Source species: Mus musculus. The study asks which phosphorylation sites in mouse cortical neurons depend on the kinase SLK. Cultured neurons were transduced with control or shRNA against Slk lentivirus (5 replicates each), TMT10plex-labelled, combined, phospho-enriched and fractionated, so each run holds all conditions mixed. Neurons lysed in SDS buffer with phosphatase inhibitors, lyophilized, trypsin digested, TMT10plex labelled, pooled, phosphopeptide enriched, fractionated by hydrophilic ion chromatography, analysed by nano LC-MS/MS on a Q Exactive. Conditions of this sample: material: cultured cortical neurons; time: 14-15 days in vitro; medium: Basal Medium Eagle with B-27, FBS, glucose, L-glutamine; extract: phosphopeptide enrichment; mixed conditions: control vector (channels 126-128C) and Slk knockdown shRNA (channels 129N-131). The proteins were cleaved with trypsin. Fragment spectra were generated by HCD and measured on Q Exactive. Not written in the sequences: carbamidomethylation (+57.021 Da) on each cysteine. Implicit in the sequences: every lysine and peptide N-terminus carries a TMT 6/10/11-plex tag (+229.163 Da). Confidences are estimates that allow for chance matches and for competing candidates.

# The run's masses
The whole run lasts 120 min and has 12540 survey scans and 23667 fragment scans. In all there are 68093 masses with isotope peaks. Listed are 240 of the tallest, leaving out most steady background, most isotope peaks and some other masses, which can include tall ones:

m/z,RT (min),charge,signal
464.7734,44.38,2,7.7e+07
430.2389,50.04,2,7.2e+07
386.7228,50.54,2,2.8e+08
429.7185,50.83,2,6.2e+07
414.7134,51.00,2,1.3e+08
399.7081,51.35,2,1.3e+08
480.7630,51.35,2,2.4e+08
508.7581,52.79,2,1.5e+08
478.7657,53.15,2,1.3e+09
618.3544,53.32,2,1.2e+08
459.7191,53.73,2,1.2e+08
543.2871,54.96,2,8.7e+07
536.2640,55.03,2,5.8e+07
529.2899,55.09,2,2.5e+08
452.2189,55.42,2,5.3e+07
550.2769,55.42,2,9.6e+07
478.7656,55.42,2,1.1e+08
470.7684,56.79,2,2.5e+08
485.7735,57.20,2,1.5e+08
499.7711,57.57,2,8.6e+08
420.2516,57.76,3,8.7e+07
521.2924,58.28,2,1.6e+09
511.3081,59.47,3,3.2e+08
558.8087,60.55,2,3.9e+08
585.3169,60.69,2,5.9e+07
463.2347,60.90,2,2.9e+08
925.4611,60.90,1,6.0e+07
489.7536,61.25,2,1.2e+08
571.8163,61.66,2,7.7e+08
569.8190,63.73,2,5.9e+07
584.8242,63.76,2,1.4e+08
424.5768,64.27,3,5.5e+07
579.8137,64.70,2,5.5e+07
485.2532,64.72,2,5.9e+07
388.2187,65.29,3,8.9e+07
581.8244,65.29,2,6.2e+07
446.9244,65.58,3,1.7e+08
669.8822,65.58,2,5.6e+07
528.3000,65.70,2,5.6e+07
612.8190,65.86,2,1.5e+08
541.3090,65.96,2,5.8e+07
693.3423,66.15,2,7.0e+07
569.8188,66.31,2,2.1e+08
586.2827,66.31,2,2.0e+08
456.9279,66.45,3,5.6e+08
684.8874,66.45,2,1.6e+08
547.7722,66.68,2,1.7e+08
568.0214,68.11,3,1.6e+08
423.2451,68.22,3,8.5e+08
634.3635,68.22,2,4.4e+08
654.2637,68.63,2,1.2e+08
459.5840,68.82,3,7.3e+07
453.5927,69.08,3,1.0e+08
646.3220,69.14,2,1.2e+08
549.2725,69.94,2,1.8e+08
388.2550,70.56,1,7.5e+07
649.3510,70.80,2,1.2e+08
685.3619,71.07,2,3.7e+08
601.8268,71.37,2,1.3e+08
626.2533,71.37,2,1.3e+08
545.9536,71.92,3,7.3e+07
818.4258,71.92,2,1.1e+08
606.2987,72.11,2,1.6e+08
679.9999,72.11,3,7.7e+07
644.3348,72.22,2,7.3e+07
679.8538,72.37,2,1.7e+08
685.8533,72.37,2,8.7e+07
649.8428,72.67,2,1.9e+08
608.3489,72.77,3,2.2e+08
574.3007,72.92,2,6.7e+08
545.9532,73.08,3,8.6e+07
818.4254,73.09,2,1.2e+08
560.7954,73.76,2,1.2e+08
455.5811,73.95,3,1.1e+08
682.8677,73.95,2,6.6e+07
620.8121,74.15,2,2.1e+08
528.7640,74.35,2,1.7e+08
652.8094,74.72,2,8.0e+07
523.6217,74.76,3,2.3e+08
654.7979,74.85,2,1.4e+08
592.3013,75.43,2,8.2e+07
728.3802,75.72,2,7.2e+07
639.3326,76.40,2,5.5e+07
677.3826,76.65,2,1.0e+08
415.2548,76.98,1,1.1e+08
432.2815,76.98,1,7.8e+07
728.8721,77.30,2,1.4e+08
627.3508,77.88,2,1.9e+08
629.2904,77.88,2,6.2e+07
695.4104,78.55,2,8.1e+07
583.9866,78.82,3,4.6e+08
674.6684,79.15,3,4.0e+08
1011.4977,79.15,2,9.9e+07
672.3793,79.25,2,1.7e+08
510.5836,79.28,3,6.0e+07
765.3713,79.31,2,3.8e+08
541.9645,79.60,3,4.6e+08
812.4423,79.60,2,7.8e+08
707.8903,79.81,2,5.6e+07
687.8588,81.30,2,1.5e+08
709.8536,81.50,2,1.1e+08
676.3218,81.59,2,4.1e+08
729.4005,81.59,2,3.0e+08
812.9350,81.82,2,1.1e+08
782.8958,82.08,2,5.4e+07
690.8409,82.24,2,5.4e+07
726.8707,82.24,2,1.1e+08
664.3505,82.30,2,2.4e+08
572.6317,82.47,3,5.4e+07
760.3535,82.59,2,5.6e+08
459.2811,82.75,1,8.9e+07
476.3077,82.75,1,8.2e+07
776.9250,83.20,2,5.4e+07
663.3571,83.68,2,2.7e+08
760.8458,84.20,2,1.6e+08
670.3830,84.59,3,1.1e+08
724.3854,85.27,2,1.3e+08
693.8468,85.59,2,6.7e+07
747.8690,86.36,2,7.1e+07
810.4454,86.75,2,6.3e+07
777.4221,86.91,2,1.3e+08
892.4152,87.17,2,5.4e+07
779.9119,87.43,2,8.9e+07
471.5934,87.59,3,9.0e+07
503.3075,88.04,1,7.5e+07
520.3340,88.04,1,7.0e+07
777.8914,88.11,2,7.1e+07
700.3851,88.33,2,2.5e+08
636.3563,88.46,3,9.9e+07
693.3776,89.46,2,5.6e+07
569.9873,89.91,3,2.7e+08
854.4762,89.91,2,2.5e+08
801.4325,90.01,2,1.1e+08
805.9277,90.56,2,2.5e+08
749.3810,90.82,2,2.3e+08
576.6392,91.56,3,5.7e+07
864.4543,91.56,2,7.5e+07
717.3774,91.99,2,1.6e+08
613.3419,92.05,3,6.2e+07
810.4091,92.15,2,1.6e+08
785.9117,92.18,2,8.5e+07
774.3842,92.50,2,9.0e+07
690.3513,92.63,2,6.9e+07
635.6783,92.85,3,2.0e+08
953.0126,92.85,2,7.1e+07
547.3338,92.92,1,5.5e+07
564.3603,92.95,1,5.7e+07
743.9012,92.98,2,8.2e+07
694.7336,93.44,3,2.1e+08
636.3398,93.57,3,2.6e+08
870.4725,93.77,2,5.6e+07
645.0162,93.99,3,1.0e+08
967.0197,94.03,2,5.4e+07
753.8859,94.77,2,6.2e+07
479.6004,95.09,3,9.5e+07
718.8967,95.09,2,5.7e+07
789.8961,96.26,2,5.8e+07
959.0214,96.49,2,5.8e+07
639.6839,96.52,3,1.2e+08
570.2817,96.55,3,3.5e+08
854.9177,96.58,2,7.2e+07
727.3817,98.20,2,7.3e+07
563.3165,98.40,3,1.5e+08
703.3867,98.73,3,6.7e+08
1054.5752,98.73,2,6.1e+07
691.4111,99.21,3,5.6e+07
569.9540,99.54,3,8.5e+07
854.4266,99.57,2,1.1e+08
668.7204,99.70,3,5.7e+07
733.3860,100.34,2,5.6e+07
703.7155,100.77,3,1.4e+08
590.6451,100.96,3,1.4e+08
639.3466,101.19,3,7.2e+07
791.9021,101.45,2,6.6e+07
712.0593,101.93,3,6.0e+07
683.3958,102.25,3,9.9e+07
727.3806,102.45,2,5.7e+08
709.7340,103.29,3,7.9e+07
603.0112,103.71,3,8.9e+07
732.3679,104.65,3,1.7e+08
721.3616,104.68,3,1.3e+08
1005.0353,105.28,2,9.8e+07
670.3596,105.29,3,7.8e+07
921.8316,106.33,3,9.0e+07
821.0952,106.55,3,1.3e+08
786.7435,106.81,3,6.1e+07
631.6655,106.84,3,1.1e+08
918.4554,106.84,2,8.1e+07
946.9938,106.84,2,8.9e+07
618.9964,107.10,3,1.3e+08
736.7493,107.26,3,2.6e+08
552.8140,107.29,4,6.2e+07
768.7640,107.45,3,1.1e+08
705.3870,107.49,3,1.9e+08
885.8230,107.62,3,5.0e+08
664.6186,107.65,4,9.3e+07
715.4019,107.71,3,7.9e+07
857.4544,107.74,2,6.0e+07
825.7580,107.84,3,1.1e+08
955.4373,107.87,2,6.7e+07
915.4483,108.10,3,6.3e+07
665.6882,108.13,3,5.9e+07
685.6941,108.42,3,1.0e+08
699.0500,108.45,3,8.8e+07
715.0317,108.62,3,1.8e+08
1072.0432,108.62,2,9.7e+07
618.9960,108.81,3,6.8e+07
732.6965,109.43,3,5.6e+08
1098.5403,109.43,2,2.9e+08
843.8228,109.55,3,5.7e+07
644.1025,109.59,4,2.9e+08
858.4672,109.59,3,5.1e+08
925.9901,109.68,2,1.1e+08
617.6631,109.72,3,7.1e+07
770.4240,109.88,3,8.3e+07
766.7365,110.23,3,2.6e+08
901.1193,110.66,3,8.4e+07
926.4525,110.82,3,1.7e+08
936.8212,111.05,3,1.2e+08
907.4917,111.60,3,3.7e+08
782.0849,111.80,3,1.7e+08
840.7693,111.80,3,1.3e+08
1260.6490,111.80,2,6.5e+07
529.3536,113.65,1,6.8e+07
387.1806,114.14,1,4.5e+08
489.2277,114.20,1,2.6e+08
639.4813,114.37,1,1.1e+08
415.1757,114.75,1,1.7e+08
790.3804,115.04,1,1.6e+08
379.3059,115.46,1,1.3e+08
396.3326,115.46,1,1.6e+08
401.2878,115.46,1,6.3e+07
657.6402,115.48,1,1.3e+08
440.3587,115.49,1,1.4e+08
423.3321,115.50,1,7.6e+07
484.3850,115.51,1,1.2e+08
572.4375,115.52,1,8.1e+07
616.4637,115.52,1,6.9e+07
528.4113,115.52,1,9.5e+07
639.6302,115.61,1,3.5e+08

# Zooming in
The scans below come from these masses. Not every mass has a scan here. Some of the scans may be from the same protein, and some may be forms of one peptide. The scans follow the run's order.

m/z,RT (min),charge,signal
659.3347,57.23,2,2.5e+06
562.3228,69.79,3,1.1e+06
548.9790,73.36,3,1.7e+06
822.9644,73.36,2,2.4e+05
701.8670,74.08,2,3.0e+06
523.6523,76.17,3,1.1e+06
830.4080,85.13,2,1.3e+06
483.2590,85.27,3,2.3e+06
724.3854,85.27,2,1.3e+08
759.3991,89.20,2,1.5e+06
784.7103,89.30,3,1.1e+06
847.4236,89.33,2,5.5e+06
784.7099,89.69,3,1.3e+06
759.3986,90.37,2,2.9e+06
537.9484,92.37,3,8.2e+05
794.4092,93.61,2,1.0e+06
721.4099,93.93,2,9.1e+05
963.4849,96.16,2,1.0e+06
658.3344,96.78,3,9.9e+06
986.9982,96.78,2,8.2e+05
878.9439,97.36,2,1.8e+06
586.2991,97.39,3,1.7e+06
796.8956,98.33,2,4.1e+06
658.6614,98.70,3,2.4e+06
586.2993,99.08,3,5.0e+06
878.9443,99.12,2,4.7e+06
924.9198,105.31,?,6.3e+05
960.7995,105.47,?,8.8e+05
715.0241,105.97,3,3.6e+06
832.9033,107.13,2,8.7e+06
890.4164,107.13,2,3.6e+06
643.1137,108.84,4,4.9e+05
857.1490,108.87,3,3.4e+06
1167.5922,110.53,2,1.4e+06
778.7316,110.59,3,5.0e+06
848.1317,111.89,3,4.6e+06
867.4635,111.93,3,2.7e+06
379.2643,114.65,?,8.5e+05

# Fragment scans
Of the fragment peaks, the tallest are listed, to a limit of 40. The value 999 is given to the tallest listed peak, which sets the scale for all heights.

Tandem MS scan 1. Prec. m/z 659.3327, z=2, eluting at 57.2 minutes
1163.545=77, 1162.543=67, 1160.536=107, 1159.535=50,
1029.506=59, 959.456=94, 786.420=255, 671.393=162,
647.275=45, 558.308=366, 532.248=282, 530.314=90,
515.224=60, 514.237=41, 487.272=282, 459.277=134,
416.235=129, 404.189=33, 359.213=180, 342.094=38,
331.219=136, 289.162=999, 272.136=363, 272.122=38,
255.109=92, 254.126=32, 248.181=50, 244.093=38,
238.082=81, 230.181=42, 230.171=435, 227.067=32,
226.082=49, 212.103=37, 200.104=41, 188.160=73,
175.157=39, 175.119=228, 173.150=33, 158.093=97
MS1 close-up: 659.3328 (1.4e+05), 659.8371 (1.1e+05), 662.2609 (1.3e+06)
First choice: EGAALDQDNR (confidence 0.99)
Interpreted peaks: 158.093 y1-17, 175.119 y1, 200.104 internal-GAA, 230.171 whole tag, 244.093 internal-DQ, 272.136 y2-17, 289.162 y2, 331.219 a1, 359.213 b1, 404.189 y3, 416.235 b2, 459.277 a3, 487.272 b3, 514.237 y4-18, 515.224 y4-17, 530.314 a4, 532.248 y4, 558.308 b4, 647.275 y5, 671.393 b5, 786.420 b6, 959.456 y9, 1029.506 b8

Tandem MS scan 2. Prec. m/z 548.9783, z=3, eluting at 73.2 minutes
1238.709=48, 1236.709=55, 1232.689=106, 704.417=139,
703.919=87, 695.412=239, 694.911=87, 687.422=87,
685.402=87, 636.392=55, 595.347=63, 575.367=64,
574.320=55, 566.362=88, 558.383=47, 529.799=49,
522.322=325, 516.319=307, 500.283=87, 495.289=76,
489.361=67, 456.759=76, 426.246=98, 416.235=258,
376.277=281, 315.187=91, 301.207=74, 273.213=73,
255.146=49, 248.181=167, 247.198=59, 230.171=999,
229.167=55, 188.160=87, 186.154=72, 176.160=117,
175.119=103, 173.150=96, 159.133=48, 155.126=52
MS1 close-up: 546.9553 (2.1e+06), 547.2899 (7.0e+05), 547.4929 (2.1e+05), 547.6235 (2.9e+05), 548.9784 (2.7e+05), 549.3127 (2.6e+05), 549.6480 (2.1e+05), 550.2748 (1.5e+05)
First choice: ADSKES(+79.97)LK (confidence 0.98)
Interpreted peaks: 230.171 whole tag, 273.213 a1, 301.207 b1, 376.277 y1, 416.235 b2, 489.361 y2, 495.289 b5^2+, 516.319 prec-98^3+, 529.799 b6-98^2+, 558.383 y3-98, 566.362 y6-98^2+, 687.422 y4-98

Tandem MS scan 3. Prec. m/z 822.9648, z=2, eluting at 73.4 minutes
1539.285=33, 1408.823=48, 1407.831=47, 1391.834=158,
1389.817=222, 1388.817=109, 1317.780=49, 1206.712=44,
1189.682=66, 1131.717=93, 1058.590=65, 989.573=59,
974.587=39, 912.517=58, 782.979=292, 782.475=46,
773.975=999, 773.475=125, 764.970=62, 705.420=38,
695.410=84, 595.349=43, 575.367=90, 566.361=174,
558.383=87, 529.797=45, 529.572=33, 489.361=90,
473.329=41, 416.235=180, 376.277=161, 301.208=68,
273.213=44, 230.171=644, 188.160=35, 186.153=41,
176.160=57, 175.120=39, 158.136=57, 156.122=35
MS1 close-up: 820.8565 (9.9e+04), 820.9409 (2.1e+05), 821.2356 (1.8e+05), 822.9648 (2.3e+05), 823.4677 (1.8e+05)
Same neutral mass as scan 2, in a different charge state and at about the same time. Recurring here: scan 2's b1, b2, y1 and y2.
First choice: ADSKES(+79.97)LK (confidence 0.99)
Interpreted peaks: 230.171 whole tag, 273.213 a1, 301.208 b1, 376.277 y1, 416.235 b2, 489.361 y2, 529.797 b6-98^2+, 558.383 y3-98, 566.361 y6-98^2+, 773.975 prec-98^2+, 989.573 b5, 1058.590 b6-98, 1131.717 y6-98

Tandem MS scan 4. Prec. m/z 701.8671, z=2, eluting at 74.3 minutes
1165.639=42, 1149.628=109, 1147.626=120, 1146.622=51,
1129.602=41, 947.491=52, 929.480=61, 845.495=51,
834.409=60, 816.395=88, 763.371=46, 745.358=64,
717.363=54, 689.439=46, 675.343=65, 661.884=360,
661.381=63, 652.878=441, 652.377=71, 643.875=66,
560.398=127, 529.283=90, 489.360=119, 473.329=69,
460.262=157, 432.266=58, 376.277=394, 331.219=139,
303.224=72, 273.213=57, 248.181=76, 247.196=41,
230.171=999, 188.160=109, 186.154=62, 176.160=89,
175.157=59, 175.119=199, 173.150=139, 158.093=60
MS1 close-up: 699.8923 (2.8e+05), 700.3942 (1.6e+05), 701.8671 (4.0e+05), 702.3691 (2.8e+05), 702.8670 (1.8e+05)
First choice: TES(+79.97)SEALK (confidence 0.70); or TESS(+79.97)EALK (confidence 0.25)
The peaks do not settle the modification site.
Interpreted peaks for the first candidate: 230.171 whole tag, 303.224 a1, 331.219 b1, 376.277 y1, 432.266 a2, 460.262 b2, 489.360 y2, 529.283 b3-98, 560.398 y3, 652.878 prec-98^2+, 689.439 y4, 745.358 b5-98, 816.395 b6-98, 845.495 y6-98, 929.480 b7-98

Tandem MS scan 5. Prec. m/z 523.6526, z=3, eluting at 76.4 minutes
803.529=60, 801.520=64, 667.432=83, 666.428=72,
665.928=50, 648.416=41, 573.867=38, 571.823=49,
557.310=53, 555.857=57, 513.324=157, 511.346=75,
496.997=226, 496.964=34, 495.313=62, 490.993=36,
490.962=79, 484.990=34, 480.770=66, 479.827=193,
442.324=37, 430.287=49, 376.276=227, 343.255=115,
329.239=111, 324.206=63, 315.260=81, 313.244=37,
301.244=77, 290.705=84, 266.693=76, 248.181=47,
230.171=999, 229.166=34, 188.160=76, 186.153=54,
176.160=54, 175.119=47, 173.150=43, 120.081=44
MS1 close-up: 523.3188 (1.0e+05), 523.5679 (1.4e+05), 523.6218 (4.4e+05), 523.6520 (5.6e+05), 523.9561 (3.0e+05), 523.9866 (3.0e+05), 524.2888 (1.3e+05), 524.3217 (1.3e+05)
First choice: LST(+79.97)PQKK (confidence 0.95)
Interpreted peaks: 230.171 whole tag, 315.260 a1, 343.255 b1, 376.276 y1, 430.287 b2, 479.827 y4^2+, 490.993 prec-98^3+, 513.324 b3-98

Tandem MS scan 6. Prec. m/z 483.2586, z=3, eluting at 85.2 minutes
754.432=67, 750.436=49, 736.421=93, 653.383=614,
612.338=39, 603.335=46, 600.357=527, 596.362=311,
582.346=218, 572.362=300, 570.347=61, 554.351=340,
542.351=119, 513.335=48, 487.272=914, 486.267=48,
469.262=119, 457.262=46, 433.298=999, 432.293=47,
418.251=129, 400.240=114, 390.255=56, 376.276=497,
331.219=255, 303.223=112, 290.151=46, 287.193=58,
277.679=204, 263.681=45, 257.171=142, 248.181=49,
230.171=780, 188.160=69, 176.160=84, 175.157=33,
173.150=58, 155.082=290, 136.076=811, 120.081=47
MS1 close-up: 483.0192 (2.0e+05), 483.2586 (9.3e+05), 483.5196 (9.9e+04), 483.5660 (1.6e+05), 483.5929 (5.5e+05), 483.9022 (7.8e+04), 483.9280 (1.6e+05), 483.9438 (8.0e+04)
First choice: TSS(+79.97)LPGYGK (confidence 0.98)
Interpreted peaks: 136.076 imm Y, 155.082 internal-PG, 230.171 whole tag, 303.223 a1, 331.219 b1, 376.276 y1, 390.255 a2, 400.240 b2-18, 418.251 b2, 433.298 y2, 487.272 b3-98, 596.362 y3, 600.357 b4-98, 653.383 y4, 750.436 y5, 754.432 b6-98

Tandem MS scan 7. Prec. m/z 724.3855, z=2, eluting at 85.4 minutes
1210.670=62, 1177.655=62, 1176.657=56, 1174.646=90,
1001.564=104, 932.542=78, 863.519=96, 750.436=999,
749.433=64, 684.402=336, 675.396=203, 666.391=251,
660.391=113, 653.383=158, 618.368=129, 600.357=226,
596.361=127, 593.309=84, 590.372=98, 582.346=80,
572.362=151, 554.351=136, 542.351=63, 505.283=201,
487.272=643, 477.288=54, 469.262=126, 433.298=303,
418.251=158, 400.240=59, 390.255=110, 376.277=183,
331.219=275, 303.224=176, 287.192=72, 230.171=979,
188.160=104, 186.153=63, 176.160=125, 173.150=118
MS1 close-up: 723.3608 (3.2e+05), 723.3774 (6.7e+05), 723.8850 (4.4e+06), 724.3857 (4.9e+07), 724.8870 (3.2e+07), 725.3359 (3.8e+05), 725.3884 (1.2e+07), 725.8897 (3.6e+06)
Same neutral mass as scan 6, at another charge and at about the same time. Recurring here: that scan's b1, b2, y1, y2, y3, y4 and y5.
First choice: TSS(+79.97)LPGYGK (confidence 0.98)
Interpreted peaks: 230.171 whole tag, 303.224 a1, 331.219 b1, 376.277 y1, 390.255 a2, 400.240 b2-18, 418.251 b2, 433.298 y2, 487.272 b3-98, 596.361 y3, 600.357 b4-98, 653.383 y4, 675.396 prec-98^2+, 750.436 y5, 863.519 y6, 932.542 y7-98

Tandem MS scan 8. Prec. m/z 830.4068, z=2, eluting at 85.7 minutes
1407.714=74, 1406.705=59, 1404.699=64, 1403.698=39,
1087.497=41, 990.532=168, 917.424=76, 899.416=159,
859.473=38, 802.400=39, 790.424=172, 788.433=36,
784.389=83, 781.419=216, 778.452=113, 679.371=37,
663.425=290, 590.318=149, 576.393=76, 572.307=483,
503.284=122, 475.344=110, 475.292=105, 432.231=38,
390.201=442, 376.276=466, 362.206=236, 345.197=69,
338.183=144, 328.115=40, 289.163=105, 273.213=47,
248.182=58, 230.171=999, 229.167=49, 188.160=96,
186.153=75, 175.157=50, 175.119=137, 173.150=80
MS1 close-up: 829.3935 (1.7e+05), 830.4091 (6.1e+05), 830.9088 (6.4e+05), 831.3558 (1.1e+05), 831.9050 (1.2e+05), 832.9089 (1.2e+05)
First choice: CLS(+79.97)PDDSTVK (confidence 0.99)
Interpreted peaks: 230.171 whole tag, 328.115 internal-PDD, 362.206 a1, 376.276 y1, 390.201 b1, 475.292 a2, 475.344 y2, 503.284 b2, 572.307 b3-98, 576.393 y3, 663.425 y4, 778.452 y5, 781.419 prec-98^2+, 784.389 b5-98, 899.416 b6-98, 990.532 y7, 1087.497 b8-98

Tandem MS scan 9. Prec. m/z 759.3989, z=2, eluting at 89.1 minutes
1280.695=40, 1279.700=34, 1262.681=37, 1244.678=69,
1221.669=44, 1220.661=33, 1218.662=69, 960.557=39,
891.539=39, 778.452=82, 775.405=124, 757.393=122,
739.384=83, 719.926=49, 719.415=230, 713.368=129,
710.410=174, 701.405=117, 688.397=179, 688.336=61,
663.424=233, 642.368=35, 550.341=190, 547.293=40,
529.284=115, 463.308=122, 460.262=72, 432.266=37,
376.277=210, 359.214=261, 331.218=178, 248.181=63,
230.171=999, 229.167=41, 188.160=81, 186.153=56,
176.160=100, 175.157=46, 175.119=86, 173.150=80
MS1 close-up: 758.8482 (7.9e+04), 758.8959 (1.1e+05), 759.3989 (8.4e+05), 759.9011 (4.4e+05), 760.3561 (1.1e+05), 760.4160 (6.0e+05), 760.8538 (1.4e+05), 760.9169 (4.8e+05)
First choice: ETS(+79.97)LDISSK (confidence 0.99)
Interpreted peaks: 230.171 whole tag, 331.218 a1, 359.214 b1, 376.277 y1, 432.266 a2, 460.262 b2, 463.308 y2, 529.284 b3-98, 550.341 y3, 642.368 b4-98, 663.424 y4, 710.410 prec-98^2+, 757.393 b5-98, 778.452 y5, 891.539 y6, 960.557 y7-98

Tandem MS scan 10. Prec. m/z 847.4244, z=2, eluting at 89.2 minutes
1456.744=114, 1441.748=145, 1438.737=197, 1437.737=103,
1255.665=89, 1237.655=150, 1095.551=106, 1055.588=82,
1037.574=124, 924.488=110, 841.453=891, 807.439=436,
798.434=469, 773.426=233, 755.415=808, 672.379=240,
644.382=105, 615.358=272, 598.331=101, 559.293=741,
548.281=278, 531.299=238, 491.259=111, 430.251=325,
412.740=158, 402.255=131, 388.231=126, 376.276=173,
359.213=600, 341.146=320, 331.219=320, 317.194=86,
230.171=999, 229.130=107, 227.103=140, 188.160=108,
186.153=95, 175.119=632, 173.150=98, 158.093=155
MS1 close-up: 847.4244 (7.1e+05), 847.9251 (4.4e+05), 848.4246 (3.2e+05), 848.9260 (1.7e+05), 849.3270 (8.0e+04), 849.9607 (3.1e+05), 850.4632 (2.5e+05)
First choice: EAELT(+79.97)PENIAAAR (confidence 0.99)
Interpreted peaks: 158.093 y1-17, 175.119 y1, 227.103 internal-PE, 229.130 y2-17, 230.171 whole tag, 317.194 y3, 331.219 a1, 341.146 internal-PEN, 359.213 b1, 388.231 y4, 402.255 a2, 430.251 b2, 531.299 a3, 559.293 b3, 598.331 y6-17, 615.358 y6, 644.382 a4, 672.379 b4, 755.415 b5-98, 798.434 prec-98^2+, 841.453 y8, 924.488 y9-98, 1037.574 y10-98, 1095.551 b8-98, 1237.655 y12-98

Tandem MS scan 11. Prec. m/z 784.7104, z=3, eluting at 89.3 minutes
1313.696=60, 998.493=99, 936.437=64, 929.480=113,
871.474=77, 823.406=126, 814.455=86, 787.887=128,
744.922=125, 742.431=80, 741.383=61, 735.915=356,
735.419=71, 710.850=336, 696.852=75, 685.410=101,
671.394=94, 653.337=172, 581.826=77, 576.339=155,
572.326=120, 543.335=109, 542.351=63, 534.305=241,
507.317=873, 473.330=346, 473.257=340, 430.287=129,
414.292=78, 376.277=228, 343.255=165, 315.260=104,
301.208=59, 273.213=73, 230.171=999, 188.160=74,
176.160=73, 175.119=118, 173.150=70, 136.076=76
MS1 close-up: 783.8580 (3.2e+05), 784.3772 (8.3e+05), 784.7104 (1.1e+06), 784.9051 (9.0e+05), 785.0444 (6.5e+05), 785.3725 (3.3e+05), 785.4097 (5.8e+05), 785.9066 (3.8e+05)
First choice: LAEQAERY(+79.97)DDMAAAMK at M+1 (confidence 0.99)
Interpreted peaks: 136.076 imm Y, 230.171 whole tag, 315.260 a1, 343.255 b1, 376.277 y1, 414.292 b2, 507.317 y2, 543.335 b3, 671.394 b4, 742.431 b5, 871.474 b6

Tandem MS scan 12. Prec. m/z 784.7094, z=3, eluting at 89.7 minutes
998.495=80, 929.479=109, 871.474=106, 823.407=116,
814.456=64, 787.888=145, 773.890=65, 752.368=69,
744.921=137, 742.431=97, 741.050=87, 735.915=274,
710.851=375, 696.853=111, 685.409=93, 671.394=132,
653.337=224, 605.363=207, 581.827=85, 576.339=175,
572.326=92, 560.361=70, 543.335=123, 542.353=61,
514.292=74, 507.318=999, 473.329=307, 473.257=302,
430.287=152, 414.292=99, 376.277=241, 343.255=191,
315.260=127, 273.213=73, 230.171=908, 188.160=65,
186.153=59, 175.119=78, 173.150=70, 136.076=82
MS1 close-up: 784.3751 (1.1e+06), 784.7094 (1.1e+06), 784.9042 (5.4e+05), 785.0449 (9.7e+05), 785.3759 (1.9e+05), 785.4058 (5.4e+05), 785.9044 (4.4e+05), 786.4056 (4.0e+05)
First choice: LAEQAERY(+79.97)DDMAAAMK at M+1 (confidence 0.99)
Interpreted peaks: 136.076 imm Y, 230.171 whole tag, 315.260 a1, 343.255 b1, 376.277 y1, 414.292 b2, 507.318 y2, 514.292 b7^2+, 543.335 b3, 671.394 b4, 742.431 b5, 871.474 b6

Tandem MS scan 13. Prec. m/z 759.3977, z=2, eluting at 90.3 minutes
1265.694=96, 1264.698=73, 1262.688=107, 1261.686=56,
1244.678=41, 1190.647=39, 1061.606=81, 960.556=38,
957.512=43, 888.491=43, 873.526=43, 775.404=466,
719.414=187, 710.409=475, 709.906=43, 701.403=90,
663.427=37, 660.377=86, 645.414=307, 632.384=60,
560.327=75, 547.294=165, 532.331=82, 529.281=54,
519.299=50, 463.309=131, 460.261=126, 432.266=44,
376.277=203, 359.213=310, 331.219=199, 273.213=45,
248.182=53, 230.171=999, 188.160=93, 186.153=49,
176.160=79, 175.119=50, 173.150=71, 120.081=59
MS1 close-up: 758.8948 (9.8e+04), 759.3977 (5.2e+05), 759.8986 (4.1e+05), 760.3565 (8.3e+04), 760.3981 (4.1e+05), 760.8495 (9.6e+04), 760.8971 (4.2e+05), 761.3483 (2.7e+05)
The same precursor as scan 9. A modification may sit on another residue here, which would move the fragments between the two sites. Shared peaks include that scan's b1, b2, y1 and y2.
First choice: ETSLDIS(+79.97)SK (confidence 0.98)
Interpreted peaks: 230.171 whole tag, 331.219 a1, 359.213 b1, 376.277 y1, 432.266 a2, 460.261 b2, 463.309 y2, 519.299 a3, 529.281 b3-18, 532.331 y3-98, 547.294 b3, 632.384 a4, 645.414 y4-98, 660.377 b4, 710.409 prec-98^2+, 775.404 b5, 873.526 y6-98, 888.491 b6, 957.512 b7-98, 960.556 y7-98, 1061.606 y8-98

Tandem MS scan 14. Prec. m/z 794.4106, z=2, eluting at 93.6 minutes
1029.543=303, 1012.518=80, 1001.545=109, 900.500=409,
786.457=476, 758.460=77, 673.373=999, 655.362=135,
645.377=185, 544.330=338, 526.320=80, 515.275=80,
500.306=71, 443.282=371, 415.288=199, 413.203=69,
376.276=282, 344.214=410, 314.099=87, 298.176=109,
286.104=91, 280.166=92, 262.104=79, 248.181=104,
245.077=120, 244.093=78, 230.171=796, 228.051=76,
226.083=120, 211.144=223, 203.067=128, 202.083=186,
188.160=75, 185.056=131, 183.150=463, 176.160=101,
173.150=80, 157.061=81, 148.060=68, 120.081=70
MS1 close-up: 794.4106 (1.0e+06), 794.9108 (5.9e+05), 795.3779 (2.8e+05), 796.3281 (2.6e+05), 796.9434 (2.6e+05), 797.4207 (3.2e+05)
First choice: NVTELNEPLSNE (confidence 0.99)
Interpreted peaks: 148.060 y1, 183.150 internal-PL-28, 202.083 internal-SN, 211.144 internal-PL, 230.171 whole tag, 244.093 y2-18, 245.077 y2-17, 262.104 y2, 280.166 internal-PLS-18, 298.176 internal-PLS, 344.214 b1, 415.288 a2, 443.282 b2, 526.320 b3-18, 544.330 b3, 645.377 a4, 655.362 b4-18, 673.373 b4, 758.460 a5, 786.457 b5, 900.500 b6, 1001.545 a7, 1012.518 b7-17, 1029.543 b7

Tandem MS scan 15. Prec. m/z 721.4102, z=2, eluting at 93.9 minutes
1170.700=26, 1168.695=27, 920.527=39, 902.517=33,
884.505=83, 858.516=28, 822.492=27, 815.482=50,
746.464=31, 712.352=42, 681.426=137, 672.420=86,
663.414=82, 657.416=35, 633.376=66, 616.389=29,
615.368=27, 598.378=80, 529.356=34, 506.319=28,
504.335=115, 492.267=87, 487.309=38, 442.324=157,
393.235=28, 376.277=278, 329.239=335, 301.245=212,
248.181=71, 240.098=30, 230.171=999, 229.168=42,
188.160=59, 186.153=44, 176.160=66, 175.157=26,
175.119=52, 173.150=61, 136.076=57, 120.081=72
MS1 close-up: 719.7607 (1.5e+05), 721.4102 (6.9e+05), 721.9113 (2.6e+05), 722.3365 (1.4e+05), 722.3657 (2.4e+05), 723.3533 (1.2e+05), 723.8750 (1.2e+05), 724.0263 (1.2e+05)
First choice: VISS(+79.97)IEQK (confidence 0.85); or VLSS(+79.97)IEQK (confidence 0.15)
I/L variants: identical fragment masses.
Interpreted peaks for the first candidate: 230.171 whole tag, 301.245 a1, 329.239 b1, 376.277 y1, 442.324 b2, 487.309 y2-17, 504.335 y2, 529.356 b3, 598.378 b4-98, 615.368 y3-18, 633.376 y3, 672.420 prec-98^2+, 746.464 y4, 815.482 y5-98, 902.517 y6-98

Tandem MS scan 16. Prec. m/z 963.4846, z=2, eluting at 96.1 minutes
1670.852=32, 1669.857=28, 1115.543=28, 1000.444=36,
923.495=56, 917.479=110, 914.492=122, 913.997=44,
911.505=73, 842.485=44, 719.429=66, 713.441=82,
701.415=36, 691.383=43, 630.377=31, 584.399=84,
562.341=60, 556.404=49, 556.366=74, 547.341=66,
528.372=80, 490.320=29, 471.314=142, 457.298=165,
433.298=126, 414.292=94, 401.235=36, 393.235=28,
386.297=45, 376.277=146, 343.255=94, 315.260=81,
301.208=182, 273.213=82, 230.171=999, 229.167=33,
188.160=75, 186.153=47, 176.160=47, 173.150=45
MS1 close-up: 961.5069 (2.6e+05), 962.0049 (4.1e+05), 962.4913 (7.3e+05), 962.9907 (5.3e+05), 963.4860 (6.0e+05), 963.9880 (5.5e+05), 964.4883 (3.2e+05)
First choice: ALGLEES(+79.97)PEEEGK (confidence 0.99)
Interpreted peaks: 230.171 whole tag, 273.213 a1, 301.208 b1, 376.277 y1, 386.297 a2, 414.292 b2, 433.298 y2, 471.314 b3, 556.404 a4, 562.341 y3, 584.399 b4, 691.383 y4, 713.441 b5, 842.485 b6, 911.505 b7-98, 914.492 prec-98^2+, 917.479 y6, 1115.543 y8-98

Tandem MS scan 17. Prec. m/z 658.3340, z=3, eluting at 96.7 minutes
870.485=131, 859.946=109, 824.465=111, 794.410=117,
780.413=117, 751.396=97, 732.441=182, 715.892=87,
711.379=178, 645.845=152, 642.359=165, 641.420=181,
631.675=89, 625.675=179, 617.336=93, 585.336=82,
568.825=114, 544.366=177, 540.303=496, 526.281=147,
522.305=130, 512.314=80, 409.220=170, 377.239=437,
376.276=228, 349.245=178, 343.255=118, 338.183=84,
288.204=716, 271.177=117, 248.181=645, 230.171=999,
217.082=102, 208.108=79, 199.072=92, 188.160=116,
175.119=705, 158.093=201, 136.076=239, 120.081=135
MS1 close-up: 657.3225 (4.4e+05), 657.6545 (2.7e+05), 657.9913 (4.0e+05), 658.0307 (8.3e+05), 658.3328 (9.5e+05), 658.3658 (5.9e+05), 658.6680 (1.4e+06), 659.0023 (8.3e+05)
First choice: FYPNSGRLS(+79.97)GPAELR (confidence 0.99)
Interpreted peaks: 120.081 imm F, 136.076 imm Y, 158.093 y1-17, 175.119 y1, 230.171 whole tag, 271.177 y2-17, 288.204 y2, 349.245 a1, 377.239 b1, 526.281 b7^2+, 540.303 b2, 585.336 y5, 617.336 b9-98^2+, 625.675 prec-98^3+, 642.359 y6, 645.845 b10-98^2+, 711.379 y7-98, 751.396 b4, 794.410 b13-98^2+, 824.465 y8-98

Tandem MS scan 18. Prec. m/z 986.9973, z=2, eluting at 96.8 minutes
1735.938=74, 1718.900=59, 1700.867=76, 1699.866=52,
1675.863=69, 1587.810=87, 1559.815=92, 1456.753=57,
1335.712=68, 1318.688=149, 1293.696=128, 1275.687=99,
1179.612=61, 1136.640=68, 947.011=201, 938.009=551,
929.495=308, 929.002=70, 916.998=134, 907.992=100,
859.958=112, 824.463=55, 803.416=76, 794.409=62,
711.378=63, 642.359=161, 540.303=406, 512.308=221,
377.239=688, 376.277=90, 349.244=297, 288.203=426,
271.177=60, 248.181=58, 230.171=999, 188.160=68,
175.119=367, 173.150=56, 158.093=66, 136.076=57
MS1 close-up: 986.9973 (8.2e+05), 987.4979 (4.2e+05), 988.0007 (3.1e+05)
The same neutral mass as scan 17, at another charge and at about the same time. The peaks in common include scan 17's b1, b2, y1, y2 and y6.
First choice: FYPNSGRLS(+79.97)GPAELR (confidence 0.95)
Interpreted peaks: 136.076 imm Y, 158.093 y1-17, 175.119 y1, 230.171 whole tag, 271.177 y2-17, 288.203 y2, 349.244 a1, 377.239 b1, 512.308 a2, 540.303 b2, 642.359 y6, 711.378 y7-98, 794.409 b13-98^2+, 824.463 y8-98, 938.009 prec-98^2+, 1335.712 y13-98, 1587.810 b13-98

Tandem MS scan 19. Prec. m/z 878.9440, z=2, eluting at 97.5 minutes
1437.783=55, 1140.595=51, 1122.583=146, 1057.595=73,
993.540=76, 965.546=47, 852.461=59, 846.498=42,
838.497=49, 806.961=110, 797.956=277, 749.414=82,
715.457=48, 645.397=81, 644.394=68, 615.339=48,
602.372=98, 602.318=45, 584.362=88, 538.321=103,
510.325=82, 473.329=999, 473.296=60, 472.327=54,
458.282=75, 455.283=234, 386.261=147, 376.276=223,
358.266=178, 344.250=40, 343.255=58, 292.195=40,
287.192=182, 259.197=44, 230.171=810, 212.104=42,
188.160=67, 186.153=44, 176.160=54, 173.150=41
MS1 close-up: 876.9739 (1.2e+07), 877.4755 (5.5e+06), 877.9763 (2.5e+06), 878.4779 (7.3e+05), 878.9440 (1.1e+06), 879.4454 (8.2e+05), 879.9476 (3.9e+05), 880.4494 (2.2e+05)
First choice: GVS(+79.97)M(+15.99)PNMLEPK (confidence 0.99)
Interpreted peaks: 212.104 internal-PN, 230.171 whole tag, 259.197 a1, 287.192 b1, 358.266 a2, 376.276 y1, 386.261 b2, 455.283 b3-98, 473.329 y2, 584.362 y3-18, 602.318 b4-98, 602.372 y3, 715.457 y4, 846.498 y5, 1057.595 y7

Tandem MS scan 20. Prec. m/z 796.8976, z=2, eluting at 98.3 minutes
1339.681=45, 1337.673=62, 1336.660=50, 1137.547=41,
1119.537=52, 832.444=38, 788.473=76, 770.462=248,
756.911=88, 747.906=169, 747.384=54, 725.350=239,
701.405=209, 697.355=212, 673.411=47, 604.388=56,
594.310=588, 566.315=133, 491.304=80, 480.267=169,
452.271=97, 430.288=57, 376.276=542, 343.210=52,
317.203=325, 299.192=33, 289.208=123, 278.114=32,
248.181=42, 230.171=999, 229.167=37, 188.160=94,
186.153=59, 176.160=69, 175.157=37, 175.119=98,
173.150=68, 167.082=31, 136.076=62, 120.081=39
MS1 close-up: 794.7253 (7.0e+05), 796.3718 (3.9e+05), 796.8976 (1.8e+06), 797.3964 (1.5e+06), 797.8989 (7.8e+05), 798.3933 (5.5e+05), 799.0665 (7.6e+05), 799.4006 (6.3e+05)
First choice: SYNMPS(+79.97)LDK (confidence 0.99)
Interpreted peaks: 136.076 imm Y, 230.171 whole tag, 278.114 internal-YN, 289.208 a1, 317.203 b1, 376.276 y1, 452.271 a2, 480.267 b2, 491.304 y2, 566.315 a3, 594.310 b3, 604.388 y3, 673.411 y4-98, 697.355 a4, 725.350 b4, 747.906 prec-98^2+, 770.462 y5-98, 1119.537 b8-98

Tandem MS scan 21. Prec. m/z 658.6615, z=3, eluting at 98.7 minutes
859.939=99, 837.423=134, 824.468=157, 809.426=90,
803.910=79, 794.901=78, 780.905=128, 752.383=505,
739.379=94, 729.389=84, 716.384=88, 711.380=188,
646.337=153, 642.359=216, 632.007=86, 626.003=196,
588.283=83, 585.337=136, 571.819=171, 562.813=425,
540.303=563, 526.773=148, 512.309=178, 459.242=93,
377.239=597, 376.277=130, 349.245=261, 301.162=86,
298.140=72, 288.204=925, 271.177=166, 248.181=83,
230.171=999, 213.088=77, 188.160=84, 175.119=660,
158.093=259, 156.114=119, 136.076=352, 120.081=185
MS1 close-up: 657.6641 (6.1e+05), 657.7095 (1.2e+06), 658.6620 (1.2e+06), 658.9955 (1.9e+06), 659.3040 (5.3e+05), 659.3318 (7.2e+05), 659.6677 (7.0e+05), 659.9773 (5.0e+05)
Relative to scan 17, this peptide measures about 0.98 Da heavier. The peaks in common include that scan's b1, b2, y1, y2, y5 and y6. Moved by the same mass: scan 17's b4 to 752.383.
First choice: FYPN(+0.98)S(+79.97)GRLSGPAELR (confidence 0.85); or another sequence or form (confidence 0.15)
Interpreted peaks: 120.081 imm F, 136.076 imm Y, 158.093 y1-17, 175.119 y1, 213.088 internal-PN(+0.98), 230.171 whole tag, 271.177 y2-17, 288.204 y2, 298.140 internal-PAE, 349.245 a1, 377.239 b1, 512.309 a2, 540.303 b2, 562.813 y11-98^2+, 585.337 y5, 626.003 prec-98^3+, 642.359 y6, 646.337 b10-98^2+, 711.380 y7-18, 729.389 y7, 752.383 b4, 794.901 b13-98^2+, 824.468 y8-18

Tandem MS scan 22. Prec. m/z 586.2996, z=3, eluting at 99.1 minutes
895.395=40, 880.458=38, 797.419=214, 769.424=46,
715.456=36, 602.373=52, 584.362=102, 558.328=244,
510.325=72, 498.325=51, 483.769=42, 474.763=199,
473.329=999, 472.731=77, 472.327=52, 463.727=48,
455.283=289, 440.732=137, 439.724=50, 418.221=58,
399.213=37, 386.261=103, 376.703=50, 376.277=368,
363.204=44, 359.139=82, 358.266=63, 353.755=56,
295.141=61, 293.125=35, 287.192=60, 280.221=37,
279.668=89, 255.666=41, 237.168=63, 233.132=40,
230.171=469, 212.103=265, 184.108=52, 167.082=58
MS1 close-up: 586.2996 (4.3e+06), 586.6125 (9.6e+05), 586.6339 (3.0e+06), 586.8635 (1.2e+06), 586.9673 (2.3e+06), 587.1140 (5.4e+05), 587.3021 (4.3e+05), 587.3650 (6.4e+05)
The same neutral mass as scan 19, in a different charge state, but 2 min later. A modification may sit on another residue here, which would move the fragments between the two sites. Shared peaks include scan 19's b1, b2, y1, y2, y3 and y4.
First choice: GVS(+79.97)MPNM(+15.99)LEPK (confidence 0.99)
Interpreted peaks: 184.108 internal-PN-28, 212.103 internal-PN, 230.171 whole tag, 237.168 y2^2+, 287.192 b1, 358.266 a2, 359.139 internal-PNM(+15.99), 376.277 y1, 386.261 b2, 455.283 b3-98, 473.329 y2, 584.362 y3-18, 602.373 y3, 715.456 y4, 797.419 b6-98, 895.395 b6

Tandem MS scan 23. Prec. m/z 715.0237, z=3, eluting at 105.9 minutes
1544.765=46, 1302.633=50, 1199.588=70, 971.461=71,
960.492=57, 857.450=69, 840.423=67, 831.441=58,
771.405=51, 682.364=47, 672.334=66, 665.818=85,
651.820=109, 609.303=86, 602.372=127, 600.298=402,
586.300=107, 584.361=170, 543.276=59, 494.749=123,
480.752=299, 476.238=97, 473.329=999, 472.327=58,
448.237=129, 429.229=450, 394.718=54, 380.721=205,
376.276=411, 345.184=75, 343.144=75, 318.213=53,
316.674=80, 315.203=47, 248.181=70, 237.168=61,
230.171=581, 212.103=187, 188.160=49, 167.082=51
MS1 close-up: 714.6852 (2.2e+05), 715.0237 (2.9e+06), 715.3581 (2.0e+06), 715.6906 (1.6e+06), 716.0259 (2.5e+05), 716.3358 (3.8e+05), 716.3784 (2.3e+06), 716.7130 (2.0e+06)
Relative to scan 22, the neutral mass is about 386.17 Da heavier. Shared peaks include scan 22's y1, y2, y2^2+ and y3.
First choice: MDRGVS(+79.97)MPNMLEPK (confidence 0.99)
Interpreted peaks: 212.103 internal-PN, 230.171 whole tag, 237.168 y2^2+, 316.674 b3^2+, 343.144 internal-MPN, 345.184 b4^2+, 376.276 y1, 394.718 b5^2+, 429.229 b6-98^2+, 473.329 y2, 476.238 b2, 494.749 b7-98^2+, 543.276 b8-98^2+, 584.361 y3-18, 600.298 b9-98^2+, 602.372 y3, 665.818 b10-98^2+, 672.334 b4-17, 682.364 prec-98^3+, 771.405 b5-17, 857.450 b6-98, 1199.588 b9-98

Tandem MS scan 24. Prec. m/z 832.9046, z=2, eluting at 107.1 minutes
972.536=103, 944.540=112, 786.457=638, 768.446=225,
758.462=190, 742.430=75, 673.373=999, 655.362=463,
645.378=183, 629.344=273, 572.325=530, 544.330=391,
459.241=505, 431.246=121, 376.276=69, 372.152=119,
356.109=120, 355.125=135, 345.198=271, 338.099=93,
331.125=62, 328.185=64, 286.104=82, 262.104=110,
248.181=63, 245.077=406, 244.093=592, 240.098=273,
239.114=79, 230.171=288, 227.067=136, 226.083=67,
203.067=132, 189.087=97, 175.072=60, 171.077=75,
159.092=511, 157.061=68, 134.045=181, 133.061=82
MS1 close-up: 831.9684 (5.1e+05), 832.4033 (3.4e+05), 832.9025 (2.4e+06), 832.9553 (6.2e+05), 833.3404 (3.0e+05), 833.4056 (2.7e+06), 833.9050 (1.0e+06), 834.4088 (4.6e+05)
First choice: DNLTLWTSDQQD (confidence 0.99)
Interpreted peaks: 134.045 y1, 159.092 imm W, 171.077 internal-TS-18, 175.072 internal-SD-28, 189.087 internal-TS, 203.067 internal-SD, 230.171 whole tag, 244.093 y2-18, 245.077 y2-17, 262.104 y2, 331.125 internal-SDQ, 345.198 b1, 372.152 y3-18, 431.246 a2, 459.241 b2, 544.330 a3, 572.325 b3, 645.378 a4, 655.362 b4-18, 673.373 b4, 758.462 a5, 768.446 b5-18, 786.457 b5, 944.540 a6, 972.536 b6

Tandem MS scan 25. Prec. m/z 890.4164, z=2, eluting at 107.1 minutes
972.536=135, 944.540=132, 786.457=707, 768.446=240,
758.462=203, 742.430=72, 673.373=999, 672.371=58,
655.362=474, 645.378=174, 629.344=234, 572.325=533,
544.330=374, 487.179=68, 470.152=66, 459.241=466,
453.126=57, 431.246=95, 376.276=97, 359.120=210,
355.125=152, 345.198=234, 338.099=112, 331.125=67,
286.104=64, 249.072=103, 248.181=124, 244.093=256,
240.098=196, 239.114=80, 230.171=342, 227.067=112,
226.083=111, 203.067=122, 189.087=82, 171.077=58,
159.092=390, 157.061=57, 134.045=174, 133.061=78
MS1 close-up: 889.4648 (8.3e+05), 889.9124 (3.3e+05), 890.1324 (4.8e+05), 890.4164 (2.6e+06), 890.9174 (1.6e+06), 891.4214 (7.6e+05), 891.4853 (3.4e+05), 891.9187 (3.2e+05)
Compared with scan 24, this peptide measures about 115.02 Da heavier. The two peak together, so the shorter may have broken off the longer in the ion source. Recurring here: that scan's b1, b2, b3, b4, b5, b6 and y1.
First choice: DNLTLWTSDQQDD (confidence 0.99)
Interpreted peaks: 134.045 y1, 159.092 imm W, 171.077 internal-TS-18, 189.087 internal-TS, 203.067 internal-SD, 230.171 whole tag, 244.093 internal-DQ, 249.072 y2, 331.125 internal-SDQ, 345.198 b1, 359.120 y3-18, 431.246 a2, 459.241 b2, 487.179 y4-18, 544.330 a3, 572.325 b3, 645.378 a4, 655.362 b4-18, 673.373 b4, 758.462 a5, 768.446 b5-18, 786.457 b5, 944.540 a6, 972.536 b6

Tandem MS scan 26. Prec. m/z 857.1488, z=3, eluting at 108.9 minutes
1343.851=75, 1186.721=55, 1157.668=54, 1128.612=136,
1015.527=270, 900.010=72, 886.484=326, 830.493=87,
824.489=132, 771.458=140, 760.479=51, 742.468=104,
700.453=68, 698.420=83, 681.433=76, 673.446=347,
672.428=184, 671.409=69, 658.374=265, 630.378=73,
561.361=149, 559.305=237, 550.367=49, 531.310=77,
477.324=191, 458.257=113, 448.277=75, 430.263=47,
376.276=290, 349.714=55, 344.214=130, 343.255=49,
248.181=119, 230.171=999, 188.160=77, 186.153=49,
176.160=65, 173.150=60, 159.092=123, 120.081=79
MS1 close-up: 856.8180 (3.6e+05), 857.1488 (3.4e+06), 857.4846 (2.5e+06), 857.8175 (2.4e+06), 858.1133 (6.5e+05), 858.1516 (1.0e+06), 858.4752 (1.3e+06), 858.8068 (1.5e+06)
First choice: NNTVIDELPFKS(+79.97)PVTK (confidence 0.99)
Interpreted peaks: 120.081 imm F, 230.171 whole tag, 344.214 b1, 376.276 y1, 430.263 a2, 458.257 b2, 477.324 y2, 531.310 a3, 550.367 y6-98^2+, 559.305 b3, 630.378 a4, 658.374 b4, 672.428 y8-98^2+, 673.446 y4, 742.468 y5-98, 771.458 b5, 824.489 prec-98^3+, 886.484 b6, 900.010 b12-98^2+, 1015.527 b7, 1128.612 b8, 1343.851 y8-98

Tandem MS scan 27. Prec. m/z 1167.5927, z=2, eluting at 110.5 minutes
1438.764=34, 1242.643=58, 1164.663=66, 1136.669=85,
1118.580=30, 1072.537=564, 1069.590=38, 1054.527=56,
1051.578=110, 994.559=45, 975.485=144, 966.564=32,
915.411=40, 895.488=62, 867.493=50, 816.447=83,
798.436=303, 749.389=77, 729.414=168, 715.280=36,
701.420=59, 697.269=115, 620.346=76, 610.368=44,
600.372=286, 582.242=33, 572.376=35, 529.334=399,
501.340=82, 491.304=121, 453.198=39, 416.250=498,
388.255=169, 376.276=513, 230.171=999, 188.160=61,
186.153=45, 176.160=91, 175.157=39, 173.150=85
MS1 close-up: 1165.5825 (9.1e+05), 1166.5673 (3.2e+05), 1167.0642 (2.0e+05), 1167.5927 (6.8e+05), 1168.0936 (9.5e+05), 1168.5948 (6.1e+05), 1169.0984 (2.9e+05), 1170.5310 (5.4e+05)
First choice: WLAES(+79.97)PVGLPPEEEDK (confidence 0.99)
Interpreted peaks: 230.171 whole tag, 376.276 y1, 388.255 a1, 416.250 b1, 453.198 internal-PPEE, 491.304 y2, 501.340 a2, 529.334 b2, 572.376 a3, 582.242 internal-PPEEE, 600.372 b3, 620.346 y3, 697.269 internal-PPEEED, 701.420 a4, 729.414 b4, 749.389 y4, 798.436 b5-98, 895.488 b6-98, 975.485 y6, 994.559 b7-98, 1051.578 b8-98, 1054.527 y7-18, 1072.537 y7, 1164.663 b9-98, 1242.643 y9, 1438.764 y11

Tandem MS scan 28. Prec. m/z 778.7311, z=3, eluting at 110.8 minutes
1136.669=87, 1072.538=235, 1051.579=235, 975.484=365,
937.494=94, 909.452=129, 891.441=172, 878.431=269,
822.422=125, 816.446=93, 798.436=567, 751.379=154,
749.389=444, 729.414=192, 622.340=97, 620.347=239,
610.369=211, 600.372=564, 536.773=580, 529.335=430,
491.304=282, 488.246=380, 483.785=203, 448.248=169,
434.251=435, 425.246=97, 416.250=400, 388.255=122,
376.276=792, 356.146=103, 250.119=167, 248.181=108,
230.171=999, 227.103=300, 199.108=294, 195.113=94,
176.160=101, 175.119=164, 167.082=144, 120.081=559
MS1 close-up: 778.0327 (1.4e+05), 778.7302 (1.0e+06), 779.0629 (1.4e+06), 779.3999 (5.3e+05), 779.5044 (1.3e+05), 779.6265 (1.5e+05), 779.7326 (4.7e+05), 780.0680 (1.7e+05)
Same neutral mass as scan 27, in a different charge state and at about the same time. Shared peaks include scan 27's b3, b4, y1, y2, y3, y4, y6 and y7.
First choice: WLAES(+79.97)PVGLPPEEEDK (confidence 0.99)
Interpreted peaks: 195.113 internal-PP, 199.108 internal-PE-28, 227.103 internal-PE, 230.171 whole tag, 356.146 internal-PEE, 376.276 y1, 388.255 a1, 416.250 b1, 488.246 y6^2+, 491.304 y2, 529.335 b2, 536.773 y7^2+, 600.372 b3, 620.347 y3, 729.414 b4, 749.389 y4, 798.436 b5-98, 878.431 y5, 975.484 y6, 1051.579 b8-98, 1072.538 y7

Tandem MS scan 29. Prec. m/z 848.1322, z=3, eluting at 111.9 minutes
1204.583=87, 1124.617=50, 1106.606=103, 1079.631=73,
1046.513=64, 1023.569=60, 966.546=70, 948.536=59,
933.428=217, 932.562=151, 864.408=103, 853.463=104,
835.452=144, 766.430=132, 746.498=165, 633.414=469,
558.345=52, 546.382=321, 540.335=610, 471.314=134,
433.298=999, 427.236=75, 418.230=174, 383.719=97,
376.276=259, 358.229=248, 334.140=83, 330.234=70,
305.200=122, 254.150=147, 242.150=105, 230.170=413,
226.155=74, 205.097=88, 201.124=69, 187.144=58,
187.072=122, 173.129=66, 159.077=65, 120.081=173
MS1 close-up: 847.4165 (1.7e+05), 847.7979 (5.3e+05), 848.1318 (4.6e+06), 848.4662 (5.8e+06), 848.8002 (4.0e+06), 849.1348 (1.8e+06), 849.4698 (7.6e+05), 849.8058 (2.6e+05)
First choice: QLS(+79.97)PESLGTLQFGELSLGK (confidence 0.90)
Interpreted peaks: 120.081 imm F, 159.077 internal-GT, 173.129 internal-SL-28, 187.072 internal-GE, 201.124 internal-SL, 205.097 internal-FG, 230.170 whole tag, 242.150 internal-LQ, 330.234 a1, 334.140 internal-FGE, 358.229 b1, 376.276 y1, 433.298 y2, 471.314 b2, 540.335 b3-98, 546.382 y3, 633.414 y4, 746.498 y5, 766.430 b5-98, 853.463 b6-98, 864.408 b5, 932.562 y7, 933.428 b6-18, 966.546 b7-98, 1023.569 b8-98, 1046.513 b7-18, 1079.631 y8, 1124.617 b9-98, 1204.583 b9-18

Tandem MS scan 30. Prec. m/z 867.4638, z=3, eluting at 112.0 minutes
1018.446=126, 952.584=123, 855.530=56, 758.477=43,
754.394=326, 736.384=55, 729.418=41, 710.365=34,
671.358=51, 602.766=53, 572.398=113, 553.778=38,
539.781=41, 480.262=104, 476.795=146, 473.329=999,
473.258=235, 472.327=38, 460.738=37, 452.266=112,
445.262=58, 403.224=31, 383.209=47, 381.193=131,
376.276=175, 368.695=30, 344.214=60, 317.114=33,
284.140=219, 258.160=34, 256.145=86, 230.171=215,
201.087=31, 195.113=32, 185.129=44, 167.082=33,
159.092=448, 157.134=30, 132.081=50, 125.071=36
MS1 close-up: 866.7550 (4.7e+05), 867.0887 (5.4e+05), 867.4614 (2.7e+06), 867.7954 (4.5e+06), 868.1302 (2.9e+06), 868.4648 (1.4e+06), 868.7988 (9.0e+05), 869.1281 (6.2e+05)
First choice: NEPTT(+79.97)PSWLAEIPPWVPK (confidence 0.85); or another sequence or form (confidence 0.15)
Interpreted peaks: 157.134 internal-LA-28, 159.092 imm W, 185.129 internal-LA, 195.113 internal-PP, 201.087 internal-AE, 230.171 whole tag, 256.145 internal-PW-28, 284.140 internal-PW, 344.214 b1, 376.276 y1, 381.193 internal-PPW, 383.209 internal-PWV, 445.262 a2, 473.258 b2, 473.329 y2, 476.795 y6^2+, 480.262 internal-PPWV, 572.398 y3, 671.358 b4, 754.394 b5-98, 758.477 y4, 855.530 y5, 952.584 y6, 1018.446 b7-18

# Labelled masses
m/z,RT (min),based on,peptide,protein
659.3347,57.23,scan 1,EGAALDQDNR,Map1a
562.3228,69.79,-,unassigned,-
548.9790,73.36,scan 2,ADSKES(+79.97)LK,Map1a
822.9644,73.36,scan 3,ADSKES(+79.97)LK,Map1a
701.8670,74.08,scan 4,TES(+79.97)SEALK (site uncertain),Map1a
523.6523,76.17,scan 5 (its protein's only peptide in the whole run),LST(+79.97)PQKK,Ppp1r14b (rests on one peptide)
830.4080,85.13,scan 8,CLS(+79.97)PDDSTVK,Map1a
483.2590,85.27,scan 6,TSS(+79.97)LPGYGK,Ablim1
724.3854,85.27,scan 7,TSS(+79.97)LPGYGK,Ablim1
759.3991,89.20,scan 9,ETS(+79.97)LDISSK,Map1a
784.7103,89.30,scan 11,LAEQAERY(+79.97)DDMAAAMK at M+1,Ywhag (or a close relative)
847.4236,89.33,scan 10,EAELT(+79.97)PENIAAAR,Map1a
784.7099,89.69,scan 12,LAEQAERY(+79.97)DDMAAAMK at M+1,Ywhag (or a close relative)
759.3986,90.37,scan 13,ETSLDIS(+79.97)SK,Map1a
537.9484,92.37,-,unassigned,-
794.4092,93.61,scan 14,NVTELNEPLSNE,Ywhag
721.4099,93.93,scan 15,VISS(+79.97)IEQK,Ywhag (or a close relative)
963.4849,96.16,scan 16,ALGLEES(+79.97)PEEEGK,Map1a
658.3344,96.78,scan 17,FYPNSGRLS(+79.97)GPAELR,Mia2
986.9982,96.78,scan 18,FYPNSGRLS(+79.97)GPAELR,Mia2
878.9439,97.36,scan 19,GVS(+79.97)M(+15.99)PNMLEPK,Ablim1
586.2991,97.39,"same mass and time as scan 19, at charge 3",GVS(+79.97)M(+15.99)PNMLEPK,Ablim1
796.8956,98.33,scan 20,SYNMPS(+79.97)LDK,Mia2
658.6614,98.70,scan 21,FYPN(+0.98)S(+79.97)GRLSGPAELR,Mia2
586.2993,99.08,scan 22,GVS(+79.97)MPNM(+15.99)LEPK,Ablim1
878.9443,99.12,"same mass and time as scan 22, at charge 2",GVS(+79.97)MPNM(+15.99)LEPK,Ablim1
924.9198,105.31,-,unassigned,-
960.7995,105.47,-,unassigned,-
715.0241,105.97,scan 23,MDRGVS(+79.97)MPNMLEPK,Ablim1
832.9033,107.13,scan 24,DNLTLWTSDQQD,Ywhag (or a close relative)
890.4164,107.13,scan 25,DNLTLWTSDQQDD,Ywhag
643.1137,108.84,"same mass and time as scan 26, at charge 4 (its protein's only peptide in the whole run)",NNTVIDELPFKS(+79.97)PVTK,Gab2 (rests on one peptide)
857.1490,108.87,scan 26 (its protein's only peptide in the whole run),NNTVIDELPFKS(+79.97)PVTK,Gab2 (rests on one peptide)
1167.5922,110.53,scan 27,WLAES(+79.97)PVGLPPEEEDK,Map1a
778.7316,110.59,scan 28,WLAES(+79.97)PVGLPPEEEDK,Map1a
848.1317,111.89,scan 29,QLS(+79.97)PESLGTLQFGELSLGK,Map1a
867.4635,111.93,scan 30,NEPTT(+79.97)PSWLAEIPPWVPK,Map1a
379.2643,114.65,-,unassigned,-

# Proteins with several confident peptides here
- Scans 1, 2, 3, 4, 8, 9, 10, 13, 16, 27, 28, 29 and 30: 10 peptides of Microtubule-associated protein 1A (Map1a, Q9QYR6). These scans cover residues 317-324, 382-389, 629-641, 979-988, 1194-1221, 1533-1542, 1600-1612, 1743-1758 and 1802-1819 of its 2776 residues.
- Scans 6, 7, 19, 22 and 23: 3 peptides of Actin-binding LIM protein 1 (Ablim1, Q8K4G5). These scans cover residues 736-744 and 784-797 of its 861 residues.
- Scans 11, 12, 14, 15, 24 and 25: 5 peptides of 14-3-3 protein gamma (Ywhag, P61982). These scans cover residues 13-40, 62-69 and 228-240 of its 247 residues. 3 of the peptides could also come from a close relative.
- Scans 17, 18, 20 and 21: 2 peptides of Melanoma inhibitory activity protein 2 (Mia2, Q91ZV0). These scans cover residues 1220-1243 of its 1396 residues.